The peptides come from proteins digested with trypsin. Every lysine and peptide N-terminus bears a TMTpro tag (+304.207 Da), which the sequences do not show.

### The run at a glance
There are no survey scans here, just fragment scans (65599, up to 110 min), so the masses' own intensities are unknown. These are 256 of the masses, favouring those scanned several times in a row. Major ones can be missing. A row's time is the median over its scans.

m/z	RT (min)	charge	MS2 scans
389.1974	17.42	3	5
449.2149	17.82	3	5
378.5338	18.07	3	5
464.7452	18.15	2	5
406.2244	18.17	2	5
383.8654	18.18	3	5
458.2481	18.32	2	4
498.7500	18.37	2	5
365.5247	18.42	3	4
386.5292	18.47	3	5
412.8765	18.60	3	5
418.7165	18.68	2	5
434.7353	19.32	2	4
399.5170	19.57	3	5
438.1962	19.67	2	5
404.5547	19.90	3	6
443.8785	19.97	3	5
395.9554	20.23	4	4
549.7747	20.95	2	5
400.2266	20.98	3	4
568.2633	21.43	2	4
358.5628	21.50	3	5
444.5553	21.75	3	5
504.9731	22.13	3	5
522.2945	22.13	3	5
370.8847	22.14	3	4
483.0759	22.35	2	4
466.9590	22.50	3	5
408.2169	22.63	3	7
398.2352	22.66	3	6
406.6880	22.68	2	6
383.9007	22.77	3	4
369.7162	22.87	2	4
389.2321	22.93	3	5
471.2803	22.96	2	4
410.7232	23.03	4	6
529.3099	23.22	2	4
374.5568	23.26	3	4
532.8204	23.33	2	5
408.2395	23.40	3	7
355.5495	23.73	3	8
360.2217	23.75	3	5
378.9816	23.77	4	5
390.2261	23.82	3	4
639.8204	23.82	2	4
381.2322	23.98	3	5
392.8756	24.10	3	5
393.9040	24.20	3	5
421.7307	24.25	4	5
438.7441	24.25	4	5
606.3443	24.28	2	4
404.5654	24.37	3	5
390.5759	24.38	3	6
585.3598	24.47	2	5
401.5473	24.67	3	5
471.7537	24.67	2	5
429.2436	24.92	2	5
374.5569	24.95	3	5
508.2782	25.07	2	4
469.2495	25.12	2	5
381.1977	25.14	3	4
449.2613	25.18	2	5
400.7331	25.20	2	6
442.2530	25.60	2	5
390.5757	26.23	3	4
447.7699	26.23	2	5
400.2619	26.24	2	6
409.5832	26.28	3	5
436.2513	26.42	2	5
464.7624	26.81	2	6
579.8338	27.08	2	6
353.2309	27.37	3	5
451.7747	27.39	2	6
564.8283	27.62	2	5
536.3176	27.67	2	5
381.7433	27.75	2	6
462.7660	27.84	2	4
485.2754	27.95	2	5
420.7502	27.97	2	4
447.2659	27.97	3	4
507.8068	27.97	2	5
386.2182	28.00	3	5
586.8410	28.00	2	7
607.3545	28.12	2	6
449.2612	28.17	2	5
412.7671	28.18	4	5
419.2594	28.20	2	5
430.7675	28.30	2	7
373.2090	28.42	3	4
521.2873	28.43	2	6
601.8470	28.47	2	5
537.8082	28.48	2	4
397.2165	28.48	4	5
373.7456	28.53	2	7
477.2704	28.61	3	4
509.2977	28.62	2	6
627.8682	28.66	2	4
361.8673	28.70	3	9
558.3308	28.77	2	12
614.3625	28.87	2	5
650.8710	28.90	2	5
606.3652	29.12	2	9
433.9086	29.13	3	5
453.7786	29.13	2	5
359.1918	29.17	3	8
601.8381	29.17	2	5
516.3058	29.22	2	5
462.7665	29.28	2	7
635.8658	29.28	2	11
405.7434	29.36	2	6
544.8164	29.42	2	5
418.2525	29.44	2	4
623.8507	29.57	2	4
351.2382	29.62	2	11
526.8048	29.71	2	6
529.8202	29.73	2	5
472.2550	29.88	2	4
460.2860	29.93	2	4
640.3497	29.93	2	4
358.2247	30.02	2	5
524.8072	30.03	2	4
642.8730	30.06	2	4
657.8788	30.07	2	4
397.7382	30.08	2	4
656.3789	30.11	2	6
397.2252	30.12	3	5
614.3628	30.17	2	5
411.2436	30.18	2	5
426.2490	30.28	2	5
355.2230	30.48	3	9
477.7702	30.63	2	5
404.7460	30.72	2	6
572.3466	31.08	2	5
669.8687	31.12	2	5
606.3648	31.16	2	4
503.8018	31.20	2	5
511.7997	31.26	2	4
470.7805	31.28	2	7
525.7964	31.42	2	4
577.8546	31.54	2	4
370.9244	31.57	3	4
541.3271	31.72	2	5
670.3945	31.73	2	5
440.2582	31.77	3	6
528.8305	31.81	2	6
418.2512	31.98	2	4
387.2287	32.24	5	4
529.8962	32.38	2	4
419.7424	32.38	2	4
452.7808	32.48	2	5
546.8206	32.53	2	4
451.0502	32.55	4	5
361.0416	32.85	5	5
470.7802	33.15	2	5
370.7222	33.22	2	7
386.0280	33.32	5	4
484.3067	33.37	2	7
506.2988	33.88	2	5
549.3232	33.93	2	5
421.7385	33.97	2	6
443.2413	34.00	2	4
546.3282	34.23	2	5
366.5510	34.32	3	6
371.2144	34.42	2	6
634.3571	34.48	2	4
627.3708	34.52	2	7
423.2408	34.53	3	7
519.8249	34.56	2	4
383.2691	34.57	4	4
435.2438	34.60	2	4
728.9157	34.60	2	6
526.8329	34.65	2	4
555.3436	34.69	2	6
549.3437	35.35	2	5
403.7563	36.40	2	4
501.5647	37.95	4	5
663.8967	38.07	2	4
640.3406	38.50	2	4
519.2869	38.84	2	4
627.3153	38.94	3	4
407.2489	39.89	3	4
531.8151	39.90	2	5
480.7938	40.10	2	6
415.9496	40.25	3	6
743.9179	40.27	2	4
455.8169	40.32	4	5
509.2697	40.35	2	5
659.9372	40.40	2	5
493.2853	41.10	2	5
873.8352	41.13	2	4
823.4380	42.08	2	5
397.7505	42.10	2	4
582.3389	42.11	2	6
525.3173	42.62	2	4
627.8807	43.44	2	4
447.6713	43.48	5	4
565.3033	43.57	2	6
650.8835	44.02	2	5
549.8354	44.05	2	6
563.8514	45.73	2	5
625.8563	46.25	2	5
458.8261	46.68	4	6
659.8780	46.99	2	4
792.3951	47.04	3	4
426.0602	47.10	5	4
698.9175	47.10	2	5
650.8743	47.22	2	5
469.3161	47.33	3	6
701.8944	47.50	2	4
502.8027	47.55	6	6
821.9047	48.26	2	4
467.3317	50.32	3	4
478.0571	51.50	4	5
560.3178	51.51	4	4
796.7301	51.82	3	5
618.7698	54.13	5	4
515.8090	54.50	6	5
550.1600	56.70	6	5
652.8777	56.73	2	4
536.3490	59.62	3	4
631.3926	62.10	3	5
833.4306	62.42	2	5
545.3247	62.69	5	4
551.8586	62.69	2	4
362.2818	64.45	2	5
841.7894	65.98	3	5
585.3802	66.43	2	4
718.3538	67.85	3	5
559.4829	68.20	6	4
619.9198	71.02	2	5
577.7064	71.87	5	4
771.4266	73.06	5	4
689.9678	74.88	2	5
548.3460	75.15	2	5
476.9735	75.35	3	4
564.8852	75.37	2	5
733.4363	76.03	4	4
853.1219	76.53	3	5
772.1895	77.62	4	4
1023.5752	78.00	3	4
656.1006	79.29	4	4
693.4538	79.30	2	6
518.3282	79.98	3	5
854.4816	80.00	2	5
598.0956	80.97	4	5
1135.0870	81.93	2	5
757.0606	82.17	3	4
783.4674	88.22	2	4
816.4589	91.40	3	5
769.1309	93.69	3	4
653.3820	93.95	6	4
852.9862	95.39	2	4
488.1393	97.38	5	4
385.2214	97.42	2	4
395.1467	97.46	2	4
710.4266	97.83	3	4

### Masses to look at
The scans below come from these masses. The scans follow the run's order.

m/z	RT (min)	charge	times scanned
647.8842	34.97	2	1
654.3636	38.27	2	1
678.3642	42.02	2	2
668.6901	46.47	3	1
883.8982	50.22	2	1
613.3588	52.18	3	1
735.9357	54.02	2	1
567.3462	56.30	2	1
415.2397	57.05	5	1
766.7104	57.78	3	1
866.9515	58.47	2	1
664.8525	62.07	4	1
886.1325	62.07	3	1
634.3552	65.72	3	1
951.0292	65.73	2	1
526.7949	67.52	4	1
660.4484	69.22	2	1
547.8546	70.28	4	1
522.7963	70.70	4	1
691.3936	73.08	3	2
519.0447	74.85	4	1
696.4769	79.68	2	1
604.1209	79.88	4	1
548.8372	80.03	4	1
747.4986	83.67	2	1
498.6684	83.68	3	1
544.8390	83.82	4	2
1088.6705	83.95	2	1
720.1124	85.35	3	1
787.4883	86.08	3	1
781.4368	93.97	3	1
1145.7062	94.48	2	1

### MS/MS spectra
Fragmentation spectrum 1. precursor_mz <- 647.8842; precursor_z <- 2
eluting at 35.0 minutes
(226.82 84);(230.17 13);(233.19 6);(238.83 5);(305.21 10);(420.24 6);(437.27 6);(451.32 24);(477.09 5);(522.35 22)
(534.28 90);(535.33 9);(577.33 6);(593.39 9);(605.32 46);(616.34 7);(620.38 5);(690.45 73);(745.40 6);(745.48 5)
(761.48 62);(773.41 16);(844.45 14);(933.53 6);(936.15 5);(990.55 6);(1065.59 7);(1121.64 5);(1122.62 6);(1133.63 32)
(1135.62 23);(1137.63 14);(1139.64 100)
First choice: GGN(deam)APAAK (95%)
Explained peaks:
305.21 cleaved tag
451.32 y1
522.35 y2
534.28 b3
577.33 a4
593.39 y3
605.32 b4
690.45 y4
761.48 y5
773.41 b6
844.45 b7
933.53 y7

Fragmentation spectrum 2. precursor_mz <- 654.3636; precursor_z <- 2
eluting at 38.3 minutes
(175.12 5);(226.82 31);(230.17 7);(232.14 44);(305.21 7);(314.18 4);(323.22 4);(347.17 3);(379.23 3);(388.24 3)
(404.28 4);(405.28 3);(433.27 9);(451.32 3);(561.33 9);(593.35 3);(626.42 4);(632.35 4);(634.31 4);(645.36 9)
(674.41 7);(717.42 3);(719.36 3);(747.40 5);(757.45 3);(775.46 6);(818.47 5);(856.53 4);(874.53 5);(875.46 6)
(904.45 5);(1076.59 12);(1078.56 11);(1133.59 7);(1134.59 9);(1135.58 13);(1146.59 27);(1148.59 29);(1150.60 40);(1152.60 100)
First choice: QQLTVSDGR (99%)
Explained peaks:
175.12 y1
232.14 y2
305.21 cleaved tag
347.17 y3
405.28 a1
433.27 b1
561.33 b2
634.31 y6
645.36 precursor-H2O²⁺
674.41 b3
747.40 y7
757.45 b4-H2O
775.46 b4
856.53 b5-H2O
874.53 b5
875.46 y8
1076.59 b7

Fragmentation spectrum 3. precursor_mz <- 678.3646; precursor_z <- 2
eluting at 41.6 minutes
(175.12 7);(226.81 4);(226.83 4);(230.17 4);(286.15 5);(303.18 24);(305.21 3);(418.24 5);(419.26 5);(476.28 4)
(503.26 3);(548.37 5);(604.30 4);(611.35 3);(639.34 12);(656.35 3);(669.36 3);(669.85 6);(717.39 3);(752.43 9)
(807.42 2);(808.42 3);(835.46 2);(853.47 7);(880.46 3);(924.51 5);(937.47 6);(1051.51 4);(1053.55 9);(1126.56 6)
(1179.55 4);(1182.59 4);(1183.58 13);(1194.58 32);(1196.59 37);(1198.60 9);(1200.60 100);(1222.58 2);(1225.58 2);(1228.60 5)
First choice: NGYLTAEQR (99%)
Explained peaks:
175.12 y1
286.15 y2-NH3
303.18 y2
305.21 cleaved tag
419.26 b1
476.28 b2
503.26 y4
604.30 y5
611.35 a3
639.34 b3
669.36 precursor-H2O²⁺
669.85 precursor-NH3²⁺
717.39 y6
752.43 b4
835.46 b5-H2O
853.47 b5
880.46 y7
924.51 b6
937.47 y8
1053.55 b7

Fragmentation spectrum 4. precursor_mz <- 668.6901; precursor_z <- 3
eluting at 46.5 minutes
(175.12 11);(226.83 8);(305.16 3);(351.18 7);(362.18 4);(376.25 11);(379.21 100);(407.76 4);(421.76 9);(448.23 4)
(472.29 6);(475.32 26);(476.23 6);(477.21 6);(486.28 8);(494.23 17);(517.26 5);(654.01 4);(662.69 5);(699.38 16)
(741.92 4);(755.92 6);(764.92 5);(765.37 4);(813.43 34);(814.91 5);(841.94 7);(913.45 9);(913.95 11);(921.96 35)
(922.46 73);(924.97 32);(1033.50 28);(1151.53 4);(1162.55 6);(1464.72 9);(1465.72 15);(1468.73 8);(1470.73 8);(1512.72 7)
First choice: AVPNREPGTGNIN(deam)GFR (99%)
Explained peaks:
175.12 y1
305.16 y2-NH3
362.18 y3-NH3
376.25 b1
379.21 y3
421.76 b5²⁺
475.32 b2
476.23 y4-H2O
477.21 y4-NH3
486.28 b6²⁺
494.23 y4
517.26 y10²⁺
662.69 precursor-H2O³⁺
699.38 b11²⁺
755.92 b12²⁺
765.37 y14²⁺
813.43 b13²⁺
814.91 y15²⁺
841.94 b14²⁺
1033.50 y10
1162.55 y11
1512.72 y14-NH3

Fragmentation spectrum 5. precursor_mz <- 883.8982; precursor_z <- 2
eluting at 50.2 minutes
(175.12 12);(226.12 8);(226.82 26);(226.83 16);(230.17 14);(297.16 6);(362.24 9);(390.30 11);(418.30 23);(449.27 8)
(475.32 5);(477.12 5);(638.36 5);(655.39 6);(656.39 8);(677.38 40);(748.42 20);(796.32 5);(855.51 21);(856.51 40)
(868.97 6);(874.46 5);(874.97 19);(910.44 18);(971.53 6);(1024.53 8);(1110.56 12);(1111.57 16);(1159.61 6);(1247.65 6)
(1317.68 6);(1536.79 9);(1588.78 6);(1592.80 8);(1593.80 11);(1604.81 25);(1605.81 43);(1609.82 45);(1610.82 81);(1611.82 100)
First choice: unassigned

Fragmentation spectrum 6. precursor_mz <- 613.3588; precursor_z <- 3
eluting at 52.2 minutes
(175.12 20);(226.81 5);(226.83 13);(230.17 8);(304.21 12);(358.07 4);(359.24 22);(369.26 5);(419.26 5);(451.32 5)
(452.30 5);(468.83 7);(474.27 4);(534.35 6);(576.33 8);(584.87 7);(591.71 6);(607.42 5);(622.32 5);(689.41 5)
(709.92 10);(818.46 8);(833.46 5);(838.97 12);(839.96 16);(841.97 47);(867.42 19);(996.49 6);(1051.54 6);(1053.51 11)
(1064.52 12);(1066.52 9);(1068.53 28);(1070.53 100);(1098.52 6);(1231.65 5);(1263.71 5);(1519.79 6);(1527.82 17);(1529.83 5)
First choice: DGVIEIQGDKR (90%)
Explained peaks:
175.12 y1
304.21 y2²⁺
576.33 b3
607.42 y2
689.41 b4
709.92 y10²⁺
818.46 b5
1231.65 b9

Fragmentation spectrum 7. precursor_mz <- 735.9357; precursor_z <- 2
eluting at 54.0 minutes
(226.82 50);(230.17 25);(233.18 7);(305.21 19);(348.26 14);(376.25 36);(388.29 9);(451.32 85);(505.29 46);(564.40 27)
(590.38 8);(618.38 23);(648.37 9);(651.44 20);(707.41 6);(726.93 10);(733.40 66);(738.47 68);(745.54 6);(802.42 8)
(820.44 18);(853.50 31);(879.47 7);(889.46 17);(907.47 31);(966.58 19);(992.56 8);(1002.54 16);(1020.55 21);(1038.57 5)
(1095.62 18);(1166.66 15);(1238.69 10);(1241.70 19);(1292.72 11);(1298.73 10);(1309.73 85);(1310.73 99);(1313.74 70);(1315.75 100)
First choice: AEIDSSIK (99%)
Explained peaks:
305.21 cleaved tag
348.26 a1
376.25 b1
451.32 y1
505.29 b2
564.40 y2
590.38 a3
618.38 b3
651.44 y3
726.93 precursor-H2O²⁺
733.40 b4
738.47 y4
802.42 b5-H2O
820.44 b5
853.50 y5
879.47 a6
889.46 b6-H2O
907.47 b6
966.58 y6
992.56 a7
1002.54 b7-H2O
1020.55 b7
1095.62 y7

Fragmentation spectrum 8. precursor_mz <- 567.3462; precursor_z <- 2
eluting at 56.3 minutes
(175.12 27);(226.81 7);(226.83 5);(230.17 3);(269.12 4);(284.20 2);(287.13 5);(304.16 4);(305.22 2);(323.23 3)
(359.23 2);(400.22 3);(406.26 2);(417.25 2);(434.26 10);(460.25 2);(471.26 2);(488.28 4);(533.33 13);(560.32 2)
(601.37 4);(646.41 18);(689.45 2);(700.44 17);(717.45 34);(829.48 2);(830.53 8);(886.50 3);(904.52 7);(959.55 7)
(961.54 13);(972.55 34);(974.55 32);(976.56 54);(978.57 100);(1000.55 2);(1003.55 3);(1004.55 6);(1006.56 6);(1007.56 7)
First choice: EVLAIER (99%)
Explained peaks:
175.12 y1
284.20 internal VLA
287.13 y2-NH3
304.16 y2
305.22 cleaved tag
400.22 y3-NH3
406.26 a1
417.25 y3
434.26 b1
471.26 y4-NH3
488.28 y4
533.33 b2
601.37 y5
646.41 b3
689.45 a4
700.44 y6
717.45 b4
830.53 b5

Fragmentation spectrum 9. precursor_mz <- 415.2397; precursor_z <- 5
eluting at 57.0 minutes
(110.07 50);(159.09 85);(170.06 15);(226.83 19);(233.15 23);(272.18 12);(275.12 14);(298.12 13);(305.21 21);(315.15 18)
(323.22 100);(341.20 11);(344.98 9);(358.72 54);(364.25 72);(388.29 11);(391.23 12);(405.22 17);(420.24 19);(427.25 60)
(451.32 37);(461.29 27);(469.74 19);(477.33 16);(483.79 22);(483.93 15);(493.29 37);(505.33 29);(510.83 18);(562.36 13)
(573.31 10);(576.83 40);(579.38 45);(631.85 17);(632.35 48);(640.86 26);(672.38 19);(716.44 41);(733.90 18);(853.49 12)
First choice: TSIWQWIHHQK (99%)
Explained peaks:
110.07 imm. H
159.09 imm. W
275.12 internal HH
305.21 cleaved tag
315.15 internal WQ
358.72 y3²⁺
427.25 y4²⁺
451.32 y1
483.79 y5²⁺
493.29 b2
562.36 y2-NH3
576.83 y6²⁺
579.38 y2
632.35 y7-NH3²⁺
640.86 y7²⁺
716.44 y3
733.90 y8²⁺
853.49 y4

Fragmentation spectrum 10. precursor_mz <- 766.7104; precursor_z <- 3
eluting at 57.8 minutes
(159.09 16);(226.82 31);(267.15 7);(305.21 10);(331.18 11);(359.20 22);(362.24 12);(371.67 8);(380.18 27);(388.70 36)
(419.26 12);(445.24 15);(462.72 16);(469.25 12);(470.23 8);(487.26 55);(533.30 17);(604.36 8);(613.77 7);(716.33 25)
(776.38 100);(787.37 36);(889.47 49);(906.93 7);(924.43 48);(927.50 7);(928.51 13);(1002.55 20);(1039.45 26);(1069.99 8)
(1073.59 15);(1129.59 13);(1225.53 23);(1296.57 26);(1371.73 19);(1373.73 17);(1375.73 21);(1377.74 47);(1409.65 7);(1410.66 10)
First choice: GGNQDLLAWDHANDQPSR (99%)
Explained peaks:
159.09 imm. W
305.21 cleaved tag
359.20 y3
362.24 b1
419.26 b2
462.72 y8²⁺
469.25 y4-H2O
470.23 y4-NH3
487.26 y4
533.30 b3
716.33 y6
776.38 b5
787.37 y7
889.47 b6
924.43 y8
1002.55 b7
1039.45 y9
1073.59 b8
1225.53 y10
1296.57 y11
1409.65 y12
1410.66 y12 isotope

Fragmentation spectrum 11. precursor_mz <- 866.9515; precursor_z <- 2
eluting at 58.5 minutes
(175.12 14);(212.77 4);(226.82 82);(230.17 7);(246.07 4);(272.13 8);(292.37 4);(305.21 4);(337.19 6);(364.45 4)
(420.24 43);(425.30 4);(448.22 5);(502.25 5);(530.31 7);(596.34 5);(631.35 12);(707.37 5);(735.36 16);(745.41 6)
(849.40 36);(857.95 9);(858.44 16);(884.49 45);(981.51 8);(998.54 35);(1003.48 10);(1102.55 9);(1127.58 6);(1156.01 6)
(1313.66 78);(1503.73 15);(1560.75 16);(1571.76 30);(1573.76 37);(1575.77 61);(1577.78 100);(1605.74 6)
First choice: DWENPGVTQLNR (99%)
Explained peaks:
175.12 y1
272.13 y2-NH3
305.21 cleaved tag
420.24 b1
530.31 y4
596.34 internal PGVTQL
631.35 y5
707.37 a3
735.36 b3
849.40 b4
857.95 precursor-H2O²⁺
858.44 precursor-NH3²⁺
884.49 y8
981.51 y9-NH3
998.54 y9
1003.48 b6
1102.55 b7
1127.58 y10
1313.66 y11

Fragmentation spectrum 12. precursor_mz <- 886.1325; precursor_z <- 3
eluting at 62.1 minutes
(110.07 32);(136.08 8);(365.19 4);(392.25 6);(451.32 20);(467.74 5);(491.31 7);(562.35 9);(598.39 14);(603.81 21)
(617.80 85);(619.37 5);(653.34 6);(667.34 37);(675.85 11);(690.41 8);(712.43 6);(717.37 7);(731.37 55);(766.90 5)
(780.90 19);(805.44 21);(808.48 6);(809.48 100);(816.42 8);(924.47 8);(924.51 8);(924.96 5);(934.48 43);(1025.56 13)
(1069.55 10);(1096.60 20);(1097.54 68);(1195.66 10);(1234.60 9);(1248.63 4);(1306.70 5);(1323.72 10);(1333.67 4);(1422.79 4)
First choice: SVAGADEYHVQVATDPNFK (99%)
Explained peaks:
110.07 imm. H
136.08 imm. Y
365.19 internal HVQ
392.25 b1
451.32 y1
491.31 b2
562.35 b3
598.39 y2
617.80 b9²⁺
619.37 b4
667.34 b10²⁺
690.41 b5
712.43 y3
731.37 b11²⁺
780.90 b12²⁺
805.44 b6
809.48 y4
816.42 b13²⁺
924.51 y5
934.48 b7
1025.56 y6
1069.55 a8
1096.60 y7
1097.54 b8
1195.66 y8
1234.60 b9
1306.70 y9-NH3
1323.72 y9
1333.67 b10
1422.79 y10

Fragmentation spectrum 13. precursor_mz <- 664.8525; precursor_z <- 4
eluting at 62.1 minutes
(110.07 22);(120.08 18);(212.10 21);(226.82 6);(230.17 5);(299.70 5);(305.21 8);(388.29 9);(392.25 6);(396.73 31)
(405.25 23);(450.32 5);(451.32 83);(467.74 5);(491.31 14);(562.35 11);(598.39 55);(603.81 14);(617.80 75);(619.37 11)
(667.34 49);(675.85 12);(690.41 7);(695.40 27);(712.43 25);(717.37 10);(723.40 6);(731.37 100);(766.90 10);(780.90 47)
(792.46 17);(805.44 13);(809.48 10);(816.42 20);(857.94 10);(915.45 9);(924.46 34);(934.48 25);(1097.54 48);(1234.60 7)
The same neutral mass as scan 12, at another charge and at about the same time. Recurring here: that scan's b10²⁺, b11²⁺, b12²⁺, b13²⁺, y1, y2, y3 and y4.
First choice: SVAGADEYHVQVATDPNFK (99%)
Explained peaks:
110.07 imm. H
120.08 imm. F
212.10 internal PN
299.70 y2²⁺
305.21 cleaved tag
392.25 b1
396.73 y4-NH3²⁺
405.25 y4²⁺
451.32 y1
491.31 b2
562.35 b3
598.39 y2
617.80 b9²⁺
619.37 b4
667.34 b10²⁺
690.41 b5
695.40 y3-NH3
712.43 y3
731.37 b11²⁺
780.90 b12²⁺
792.46 y4-NH3
805.44 b6
809.48 y4
816.42 b13²⁺
857.94 b14-H2O²⁺
915.45 b15-H2O²⁺
924.46 b15²⁺
934.48 b7
1097.54 b8
1234.60 b9

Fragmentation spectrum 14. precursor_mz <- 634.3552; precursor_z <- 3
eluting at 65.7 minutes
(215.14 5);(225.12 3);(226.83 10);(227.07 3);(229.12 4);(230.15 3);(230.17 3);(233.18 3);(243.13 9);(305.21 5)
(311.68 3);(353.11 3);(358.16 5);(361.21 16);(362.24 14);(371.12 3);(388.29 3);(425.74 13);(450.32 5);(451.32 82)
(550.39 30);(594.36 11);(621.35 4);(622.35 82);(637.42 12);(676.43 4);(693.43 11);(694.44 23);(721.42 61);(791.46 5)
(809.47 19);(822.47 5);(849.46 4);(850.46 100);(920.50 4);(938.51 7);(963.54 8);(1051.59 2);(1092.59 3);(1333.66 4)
First choice: GPYVELEDGSVK (99%)
Explained peaks:
215.14 internal EL-CO
225.12 internal EL-H2O
229.12 internal VE
243.13 internal EL
305.21 cleaved tag
358.16 internal LED
362.24 b1
451.32 y1
550.39 y2
594.36 a3
622.35 b3
637.42 y3
676.43 y4-H2O
693.43 a4
694.44 y4
721.42 b4
791.46 y5-H2O
809.47 y5
822.47 a5
850.46 b5
920.50 y6-H2O
938.51 y6
963.54 b6
1051.59 y7
1092.59 b7
1333.66 b10-H2O

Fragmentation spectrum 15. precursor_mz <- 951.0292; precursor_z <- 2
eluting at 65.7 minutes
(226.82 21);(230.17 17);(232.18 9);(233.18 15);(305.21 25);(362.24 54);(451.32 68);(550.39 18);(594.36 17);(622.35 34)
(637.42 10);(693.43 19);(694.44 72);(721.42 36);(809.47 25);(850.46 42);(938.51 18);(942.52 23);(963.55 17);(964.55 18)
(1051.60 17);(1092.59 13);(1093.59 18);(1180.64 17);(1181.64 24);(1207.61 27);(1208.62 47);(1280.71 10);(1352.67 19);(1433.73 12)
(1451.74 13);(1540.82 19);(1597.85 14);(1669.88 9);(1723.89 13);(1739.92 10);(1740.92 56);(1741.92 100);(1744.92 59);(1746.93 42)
The same neutral mass as scan 14, at another charge and at about the same time. The peaks in common include scan 14's b7, y1, y2, y3, y4, y5, y6 and y7.
First choice: GPYVELEDGSVK (99%)
Explained peaks:
305.21 cleaved tag
362.24 b1
451.32 y1
550.39 y2
594.36 a3
622.35 b3
637.42 y3
693.43 a4
694.44 y4
721.42 b4
809.47 y5
850.46 b5
938.51 y6
942.52 precursor-NH3²⁺
963.55 b6
964.55 b6 isotope
1051.60 y7
1092.59 b7
1180.64 y8
1181.64 y8 isotope
1207.61 b8

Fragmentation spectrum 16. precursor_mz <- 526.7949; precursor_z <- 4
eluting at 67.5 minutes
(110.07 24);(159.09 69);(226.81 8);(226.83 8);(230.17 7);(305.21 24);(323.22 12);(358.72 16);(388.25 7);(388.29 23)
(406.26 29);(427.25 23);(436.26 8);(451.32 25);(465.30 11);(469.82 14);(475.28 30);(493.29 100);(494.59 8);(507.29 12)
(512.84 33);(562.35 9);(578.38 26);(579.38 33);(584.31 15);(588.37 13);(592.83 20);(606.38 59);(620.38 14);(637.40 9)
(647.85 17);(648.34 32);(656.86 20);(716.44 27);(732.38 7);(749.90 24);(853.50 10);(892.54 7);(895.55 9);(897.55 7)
Relative to scan 9, this peptide measures about 31.99 Da heavier. Recurring here: scan 9's b2, y1, y2, y3, y3²⁺, y4 and y4²⁺. Moved by the same mass, divided by the ion's charge: scan 9's y6²⁺ to 592.83, y7²⁺ to 656.86, y8²⁺ to 749.90.
First choice: TSIWQW(diox)IHHQK (85%)
Explained peaks:
110.07 imm. H
159.09 imm. W
305.21 cleaved tag
358.72 y3²⁺
406.26 b1
427.25 y4²⁺
451.32 y1
465.30 a2
475.28 b2-H2O
493.29 b2
562.35 y2-NH3
578.38 a3
579.38 y2
584.31 y6-NH3²⁺
588.37 b3-H2O
592.83 y6²⁺
606.38 b3
648.34 y7-NH3²⁺
656.86 y7²⁺
716.44 y3
749.90 y8²⁺
853.50 y4

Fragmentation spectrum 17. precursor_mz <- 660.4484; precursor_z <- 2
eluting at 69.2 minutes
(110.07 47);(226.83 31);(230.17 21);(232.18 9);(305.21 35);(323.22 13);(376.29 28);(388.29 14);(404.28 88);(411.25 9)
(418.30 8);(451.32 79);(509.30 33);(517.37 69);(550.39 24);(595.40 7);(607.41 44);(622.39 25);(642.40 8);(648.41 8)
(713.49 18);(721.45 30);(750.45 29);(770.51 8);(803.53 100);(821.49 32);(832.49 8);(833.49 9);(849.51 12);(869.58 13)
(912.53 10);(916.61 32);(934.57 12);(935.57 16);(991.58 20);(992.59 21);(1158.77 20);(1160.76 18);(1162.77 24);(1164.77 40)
First choice: VLPVGVK (98%)
Explained peaks:
305.21 cleaved tag
376.29 a1
404.28 b1
451.32 y1
517.37 b2
550.39 y2
607.41 y3
713.49 b4
770.51 b5
803.53 y5
869.58 b6
916.61 y6

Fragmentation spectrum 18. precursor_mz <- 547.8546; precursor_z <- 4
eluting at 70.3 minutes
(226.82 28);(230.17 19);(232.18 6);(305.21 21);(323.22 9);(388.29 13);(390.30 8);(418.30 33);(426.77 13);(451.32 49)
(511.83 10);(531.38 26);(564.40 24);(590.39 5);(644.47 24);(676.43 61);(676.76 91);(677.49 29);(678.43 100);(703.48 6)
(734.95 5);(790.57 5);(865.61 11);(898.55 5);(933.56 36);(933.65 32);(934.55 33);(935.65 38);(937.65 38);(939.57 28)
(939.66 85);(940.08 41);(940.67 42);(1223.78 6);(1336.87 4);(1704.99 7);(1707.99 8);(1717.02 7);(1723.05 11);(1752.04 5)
First choice: KDLGYGLLLKR (90%)
Explained peaks:
305.21 cleaved tag
426.77 b2²⁺
511.83 b4²⁺
590.39 y2-NH3
703.48 y3-NH3
734.95 b8²⁺
1223.78 y8
1336.87 y9

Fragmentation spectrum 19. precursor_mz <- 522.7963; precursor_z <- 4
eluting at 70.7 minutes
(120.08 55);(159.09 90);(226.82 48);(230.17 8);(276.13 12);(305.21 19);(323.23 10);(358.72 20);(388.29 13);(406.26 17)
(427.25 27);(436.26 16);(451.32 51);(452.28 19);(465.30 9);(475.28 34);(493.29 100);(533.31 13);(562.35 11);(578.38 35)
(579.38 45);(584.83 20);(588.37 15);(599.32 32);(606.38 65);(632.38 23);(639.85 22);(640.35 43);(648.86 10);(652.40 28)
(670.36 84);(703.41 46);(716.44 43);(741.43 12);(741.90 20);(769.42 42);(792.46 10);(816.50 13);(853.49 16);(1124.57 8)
Against scan 9, this peptide measures about 15.99 Da heavier. The peaks in common include scan 9's b2, y1, y2, y3, y3²⁺, y4 and y4²⁺. Moved by the same mass, divided by the ion's charge: that scan's y6²⁺ to 584.83, y7²⁺ to 648.86, y8²⁺ to 741.90.
First choice: TSIWQW(ox)IHHQK (75%)
Explained peaks:
159.09 imm. W
305.21 cleaved tag
358.72 y3²⁺
406.26 b1
427.25 y4²⁺
451.32 y1
465.30 a2
475.28 b2-H2O
493.29 b2
562.35 y2-NH3
578.38 a3
579.38 y2
584.83 y6²⁺
588.37 b3-H2O
606.38 b3
640.35 y7-NH3²⁺
648.86 y7²⁺
716.44 y3
741.90 y8²⁺
792.46 b4
853.49 y4

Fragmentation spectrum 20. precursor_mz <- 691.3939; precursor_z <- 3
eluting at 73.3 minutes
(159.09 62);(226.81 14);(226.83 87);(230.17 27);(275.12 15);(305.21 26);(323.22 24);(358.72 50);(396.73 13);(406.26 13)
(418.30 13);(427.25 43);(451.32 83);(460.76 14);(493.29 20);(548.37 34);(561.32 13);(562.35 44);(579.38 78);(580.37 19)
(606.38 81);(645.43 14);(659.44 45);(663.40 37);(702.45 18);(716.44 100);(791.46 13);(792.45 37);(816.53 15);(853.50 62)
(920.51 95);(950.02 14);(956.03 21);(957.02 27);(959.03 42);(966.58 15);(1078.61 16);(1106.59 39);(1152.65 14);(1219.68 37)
Same neutral mass as scan 9, in a different charge state, but 16 min later. Shared peaks include scan 9's b2, y1, y2, y3, y3²⁺, y4 and y4²⁺.
First choice: TSIWQWIHHQK (99%)
Explained peaks:
159.09 imm. W
275.12 internal HH
305.21 cleaved tag
358.72 y3²⁺
406.26 b1
427.25 y4²⁺
451.32 y1
493.29 b2
562.35 y2-NH3
579.38 y2
606.38 b3
716.44 y3
792.45 b4
853.50 y4
920.51 b5
966.58 y5
1078.61 a6
1106.59 b6
1152.65 y6
1219.68 b7

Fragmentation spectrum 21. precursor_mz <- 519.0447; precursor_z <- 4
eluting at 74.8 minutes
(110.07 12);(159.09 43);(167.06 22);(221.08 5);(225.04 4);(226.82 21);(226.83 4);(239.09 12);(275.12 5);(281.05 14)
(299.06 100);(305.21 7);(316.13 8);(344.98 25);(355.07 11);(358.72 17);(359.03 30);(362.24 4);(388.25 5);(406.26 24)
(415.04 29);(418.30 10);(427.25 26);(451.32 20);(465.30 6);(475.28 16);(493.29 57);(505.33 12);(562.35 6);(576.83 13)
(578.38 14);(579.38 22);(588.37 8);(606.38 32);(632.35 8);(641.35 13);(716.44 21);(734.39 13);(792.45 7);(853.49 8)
Relative to scan 9, the neutral mass is about 0.99 Da heavier. Recurring here: that scan's b2, y1, y2, y3, y3²⁺, y4, y4²⁺ and y6²⁺. Shifted by that mass, divided by the ion's charge: scan 9's y7²⁺ to 641.35, y8²⁺ to 734.39.
First choice: TSIWQ(deam)WIHHQK (95%)
Explained peaks:
110.07 imm. H
159.09 imm. W
275.12 internal HH
305.21 cleaved tag
316.13 internal WQ(deam)
358.72 y3²⁺
406.26 b1
427.25 y4²⁺
451.32 y1
465.30 a2
475.28 b2-H2O
493.29 b2
562.35 y2-NH3
576.83 y6²⁺
578.38 a3
579.38 y2
588.37 b3-H2O
606.38 b3
641.35 y7²⁺
716.44 y3
734.39 y8²⁺
792.45 b4
853.49 y4

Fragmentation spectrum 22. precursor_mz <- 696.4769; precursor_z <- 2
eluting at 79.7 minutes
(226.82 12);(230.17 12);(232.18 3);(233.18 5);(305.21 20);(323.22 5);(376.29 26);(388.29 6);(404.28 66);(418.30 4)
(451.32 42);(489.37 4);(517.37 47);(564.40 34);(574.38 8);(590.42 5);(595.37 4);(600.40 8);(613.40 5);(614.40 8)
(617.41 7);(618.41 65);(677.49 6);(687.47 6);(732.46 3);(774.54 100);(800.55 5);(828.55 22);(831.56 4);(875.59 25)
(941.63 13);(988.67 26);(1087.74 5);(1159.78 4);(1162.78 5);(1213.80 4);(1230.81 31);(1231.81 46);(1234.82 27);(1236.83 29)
First choice: VLTPILK (90%)
Explained peaks:
305.21 cleaved tag
376.29 a1
404.28 b1
451.32 y1
489.37 a2
517.37 b2
564.40 y2
590.42 a3
600.40 b3-H2O
618.41 b3
677.49 y3
687.47 precursor-H2O²⁺
774.54 y4
800.55 a5
828.55 b5
875.59 y5
941.63 b6
988.67 y6

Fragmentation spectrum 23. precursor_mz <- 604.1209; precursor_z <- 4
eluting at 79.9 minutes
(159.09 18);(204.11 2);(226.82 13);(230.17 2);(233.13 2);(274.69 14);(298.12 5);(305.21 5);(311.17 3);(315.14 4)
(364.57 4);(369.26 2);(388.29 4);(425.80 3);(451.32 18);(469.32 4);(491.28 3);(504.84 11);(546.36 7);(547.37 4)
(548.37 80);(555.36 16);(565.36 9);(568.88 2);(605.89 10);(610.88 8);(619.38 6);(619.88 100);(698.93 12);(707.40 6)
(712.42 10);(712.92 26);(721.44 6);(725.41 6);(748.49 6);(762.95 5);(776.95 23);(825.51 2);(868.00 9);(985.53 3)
First choice: KLSATEWQISLPK (99%)
Explained peaks:
159.09 imm. W
274.69 y2²⁺
305.21 cleaved tag
315.14 internal WQ
369.26 b1²⁺
425.80 b2²⁺
451.32 y1
469.32 b3²⁺
504.84 b4²⁺
546.36 b5-H2O²⁺
548.37 y2
555.36 b5²⁺
610.88 b6-H2O²⁺
619.88 b6²⁺
712.92 b7²⁺
748.49 y4
776.95 b8²⁺
868.00 b10-H2O²⁺

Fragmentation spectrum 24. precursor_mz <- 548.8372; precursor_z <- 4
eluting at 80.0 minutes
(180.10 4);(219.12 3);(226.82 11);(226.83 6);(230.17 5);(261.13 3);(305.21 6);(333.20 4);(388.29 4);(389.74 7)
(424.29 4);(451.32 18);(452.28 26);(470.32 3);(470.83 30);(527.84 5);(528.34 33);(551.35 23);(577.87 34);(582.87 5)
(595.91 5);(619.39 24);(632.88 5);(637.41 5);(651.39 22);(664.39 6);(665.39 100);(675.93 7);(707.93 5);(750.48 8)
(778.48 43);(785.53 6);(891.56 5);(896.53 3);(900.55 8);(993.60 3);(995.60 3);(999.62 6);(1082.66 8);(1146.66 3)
First choice: FVNILM(ox)VDGKK (99%)
Explained peaks:
261.13 internal LM(ox)
305.21 cleaved tag
424.29 a1
451.32 y1
452.28 b1
470.83 y3²⁺
528.34 y4²⁺
551.35 b2
577.87 y5²⁺
619.39 y6-CH4SO²⁺
651.39 y6²⁺
665.39 b3
675.93 y7-CH4SO²⁺
707.93 y7²⁺
750.48 a4
778.48 b4
891.56 b5

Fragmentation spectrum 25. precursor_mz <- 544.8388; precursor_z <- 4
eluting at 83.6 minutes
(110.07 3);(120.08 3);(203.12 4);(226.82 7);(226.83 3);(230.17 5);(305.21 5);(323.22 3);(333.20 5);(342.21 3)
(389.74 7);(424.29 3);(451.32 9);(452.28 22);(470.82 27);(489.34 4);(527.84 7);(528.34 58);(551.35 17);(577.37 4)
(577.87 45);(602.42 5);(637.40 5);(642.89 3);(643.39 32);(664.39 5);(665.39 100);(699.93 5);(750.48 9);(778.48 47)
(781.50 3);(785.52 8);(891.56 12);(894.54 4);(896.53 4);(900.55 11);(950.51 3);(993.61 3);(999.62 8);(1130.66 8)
Against scan 24, the neutral mass is about 15.99 Da lighter. Shared peaks include that scan's b2, b3, b4, b5, y1, y3²⁺, y4²⁺ and y5²⁺. Moved by the same mass, divided by the ion's charge: that scan's y6²⁺ to 643.39, y7²⁺ to 699.93.
First choice: FVNILMVDGKK (99%)
Explained peaks:
120.08 imm. F
305.21 cleaved tag
424.29 a1
451.32 y1
452.28 b1
470.82 y3²⁺
528.34 y4²⁺
551.35 b2
577.87 y5²⁺
637.40 a3
643.39 y6²⁺
665.39 b3
699.93 y7²⁺
750.48 a4
778.48 b4
891.56 b5

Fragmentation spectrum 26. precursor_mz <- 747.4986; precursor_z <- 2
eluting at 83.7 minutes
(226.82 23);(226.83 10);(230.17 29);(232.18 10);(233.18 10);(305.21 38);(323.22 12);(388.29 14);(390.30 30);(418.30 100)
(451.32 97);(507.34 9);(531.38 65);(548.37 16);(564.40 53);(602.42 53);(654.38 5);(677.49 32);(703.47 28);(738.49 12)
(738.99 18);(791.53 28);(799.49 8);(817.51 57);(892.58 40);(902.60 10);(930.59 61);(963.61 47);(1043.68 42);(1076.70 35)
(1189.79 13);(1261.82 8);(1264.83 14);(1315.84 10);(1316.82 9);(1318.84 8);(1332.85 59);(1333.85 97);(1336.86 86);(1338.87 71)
First choice: LLATNLLK (99%)
Explained peaks:
305.21 cleaved tag
390.30 a1
418.30 b1
451.32 y1
531.38 b2
564.40 y2
602.42 b3
677.49 y3
703.47 b4
738.49 precursor-H2O²⁺
738.99 precursor-NH3²⁺
791.53 y4
799.49 b5-H2O
817.51 b5
892.58 y5
902.60 a6
930.59 b6
963.61 y6
1043.68 b7
1076.70 y7

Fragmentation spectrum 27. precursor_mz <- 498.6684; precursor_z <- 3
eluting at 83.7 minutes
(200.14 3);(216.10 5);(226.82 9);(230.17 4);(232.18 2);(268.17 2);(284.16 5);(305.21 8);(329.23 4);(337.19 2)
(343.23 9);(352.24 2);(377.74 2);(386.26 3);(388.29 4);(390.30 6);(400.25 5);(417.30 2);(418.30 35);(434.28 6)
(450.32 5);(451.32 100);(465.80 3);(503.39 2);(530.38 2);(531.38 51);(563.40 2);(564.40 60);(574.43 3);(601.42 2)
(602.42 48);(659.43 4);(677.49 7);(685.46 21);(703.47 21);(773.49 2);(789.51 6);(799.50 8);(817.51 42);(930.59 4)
The same neutral mass as scan 26, in a different charge state and at about the same time. The peaks in common include scan 26's b2, b3, b4, b5, b6, y1, y2 and y3.
First choice: LLATNLLK (99%)
Explained peaks:
216.10 internal TN
305.21 cleaved tag
390.30 a1
418.30 b1
451.32 y1
503.39 a2
531.38 b2
564.40 y2
574.43 a3
602.42 b3
677.49 y3
685.46 b4-H2O
703.47 b4
789.51 a5
799.50 b5-H2O
817.51 b5
930.59 b6

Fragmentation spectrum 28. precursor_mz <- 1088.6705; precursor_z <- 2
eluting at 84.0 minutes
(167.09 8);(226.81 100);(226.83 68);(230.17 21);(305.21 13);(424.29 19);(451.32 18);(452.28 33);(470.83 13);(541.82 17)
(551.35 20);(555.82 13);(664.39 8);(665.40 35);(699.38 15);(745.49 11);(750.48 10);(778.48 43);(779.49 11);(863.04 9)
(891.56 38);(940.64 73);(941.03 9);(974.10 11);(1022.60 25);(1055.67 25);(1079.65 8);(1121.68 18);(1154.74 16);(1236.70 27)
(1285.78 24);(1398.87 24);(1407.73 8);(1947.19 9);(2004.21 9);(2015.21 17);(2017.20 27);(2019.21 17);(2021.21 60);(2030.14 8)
The same neutral mass as scan 25, in a different charge state and at about the same time. Shared peaks include scan 25's b1, b2, b3, b4, b5 and y1.
First choice: FVNILMVDGKK (99%)
Explained peaks:
305.21 cleaved tag
424.29 a1
451.32 y1
452.28 b1
551.35 b2
665.40 b3
750.48 a4
778.48 b4
863.04 y10²⁺
891.56 b5
940.64 y3
1022.60 b6
1055.67 y4
1121.68 b7
1154.74 y5
1236.70 b8
1285.78 y6
1398.87 y7

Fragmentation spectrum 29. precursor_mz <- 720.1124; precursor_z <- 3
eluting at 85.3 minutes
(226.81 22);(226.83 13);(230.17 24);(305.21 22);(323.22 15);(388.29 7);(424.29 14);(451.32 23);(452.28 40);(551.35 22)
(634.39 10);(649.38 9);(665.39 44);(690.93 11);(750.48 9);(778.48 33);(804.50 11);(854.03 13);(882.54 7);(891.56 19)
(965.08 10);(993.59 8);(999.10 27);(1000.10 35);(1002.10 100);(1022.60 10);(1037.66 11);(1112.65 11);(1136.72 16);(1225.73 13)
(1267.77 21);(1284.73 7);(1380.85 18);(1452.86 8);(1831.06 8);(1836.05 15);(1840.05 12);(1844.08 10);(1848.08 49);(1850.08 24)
Relative to scan 25, the neutral mass is about 18.01 Da lighter. The peaks in common include that scan's b1, b2, b3, b4, b5 and y1. Shifted by that mass, divided by the ion's charge: scan 25's y6²⁺ to 634.39, y7²⁺ to 690.93.
First choice: FVNILMVD(-h2o)GKK (85%)
Explained peaks:
305.21 cleaved tag
424.29 a1
451.32 y1
452.28 b1
551.35 b2
634.39 y6²⁺
665.39 b3
690.93 y7²⁺
750.48 a4
778.48 b4
804.50 y9²⁺
854.03 y10²⁺
891.56 b5
1022.60 b6
1037.66 y4
1136.72 y5
1267.77 y6
1380.85 y7

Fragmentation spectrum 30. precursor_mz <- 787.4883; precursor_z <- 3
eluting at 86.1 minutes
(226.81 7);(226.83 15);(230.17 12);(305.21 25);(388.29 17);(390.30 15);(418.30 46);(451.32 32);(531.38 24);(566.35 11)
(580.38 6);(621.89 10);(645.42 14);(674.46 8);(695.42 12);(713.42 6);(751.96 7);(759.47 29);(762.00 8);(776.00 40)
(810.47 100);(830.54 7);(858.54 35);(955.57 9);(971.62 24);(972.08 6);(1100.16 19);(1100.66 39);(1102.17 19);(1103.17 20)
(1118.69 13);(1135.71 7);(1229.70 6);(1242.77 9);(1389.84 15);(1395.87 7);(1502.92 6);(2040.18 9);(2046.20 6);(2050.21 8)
First choice: IINNVIFKPFDK (99%)
Explained peaks:
305.21 cleaved tag
390.30 a1
418.30 b1
451.32 y1
531.38 b2
566.35 y2
580.38 internal FK
621.89 y5²⁺
645.42 b3
695.42 y6²⁺
713.42 y3
751.96 y7²⁺
759.47 b4
776.00 b8²⁺
810.47 y4
830.54 a5
858.54 b5
955.57 b11²⁺
971.62 b6
972.08 y11²⁺
1118.69 b7
1242.77 y5
1389.84 y6
1502.92 y7

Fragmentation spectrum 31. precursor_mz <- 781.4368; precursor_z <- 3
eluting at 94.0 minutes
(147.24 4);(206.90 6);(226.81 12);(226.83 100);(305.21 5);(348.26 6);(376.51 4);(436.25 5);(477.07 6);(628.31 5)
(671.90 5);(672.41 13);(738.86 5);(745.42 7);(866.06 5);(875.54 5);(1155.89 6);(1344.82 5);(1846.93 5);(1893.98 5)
First choice: no confident match

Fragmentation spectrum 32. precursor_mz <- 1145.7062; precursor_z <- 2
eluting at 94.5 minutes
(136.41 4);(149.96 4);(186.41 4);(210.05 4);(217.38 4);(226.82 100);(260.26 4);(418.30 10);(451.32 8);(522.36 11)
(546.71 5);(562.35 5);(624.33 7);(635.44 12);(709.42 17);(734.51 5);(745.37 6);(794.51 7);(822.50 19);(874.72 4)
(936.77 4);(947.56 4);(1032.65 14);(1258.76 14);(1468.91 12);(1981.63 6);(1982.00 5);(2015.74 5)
First choice: IGSFIPIPGIDAAVLAK (99%)
Explained peaks:
418.30 b1
451.32 y1
522.36 y2
562.35 b3
635.44 y3
709.42 b4
734.51 y4
794.51 a5
822.50 b5
1032.65 b7
1258.76 y10
1468.91 y12

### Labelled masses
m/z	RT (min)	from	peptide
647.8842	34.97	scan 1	GGN(deam)APAAK
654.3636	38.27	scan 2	QQLTVSDGR
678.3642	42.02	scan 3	NGYLTAEQR
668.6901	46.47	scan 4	AVPNREPGTGNIN(deam)GFR
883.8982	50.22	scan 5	no label
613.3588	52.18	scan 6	DGVIEIQGDKR
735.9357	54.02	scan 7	AEIDSSIK
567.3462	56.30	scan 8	EVLAIER
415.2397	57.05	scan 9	TSIWQWIHHQK
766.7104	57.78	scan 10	GGNQDLLAWDHANDQPSR
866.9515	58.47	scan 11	DWENPGVTQLNR
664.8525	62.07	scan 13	SVAGADEYHVQVATDPNFK
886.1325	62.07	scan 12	SVAGADEYHVQVATDPNFK
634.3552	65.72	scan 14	GPYVELEDGSVK
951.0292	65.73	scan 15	GPYVELEDGSVK
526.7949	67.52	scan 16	TSIWQW(diox)IHHQK
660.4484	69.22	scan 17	VLPVGVK
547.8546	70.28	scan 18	KDLGYGLLLKR
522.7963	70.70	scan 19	TSIWQW(ox)IHHQK (uncertain)
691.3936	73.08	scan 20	TSIWQWIHHQK
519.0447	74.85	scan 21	TSIWQ(deam)WIHHQK
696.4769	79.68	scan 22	VLTPILK
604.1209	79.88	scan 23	KLSATEWQISLPK
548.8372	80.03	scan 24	FVNILM(ox)VDGKK
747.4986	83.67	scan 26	LLATNLLK
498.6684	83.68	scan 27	LLATNLLK
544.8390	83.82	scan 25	FVNILMVDGKK
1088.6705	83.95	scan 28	FVNILMVDGKK
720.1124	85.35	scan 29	FVNILMVD(-h2o)GKK
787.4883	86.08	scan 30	IINNVIFKPFDK
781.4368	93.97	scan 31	no label
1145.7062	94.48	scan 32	IGSFIPIPGIDAAVLAK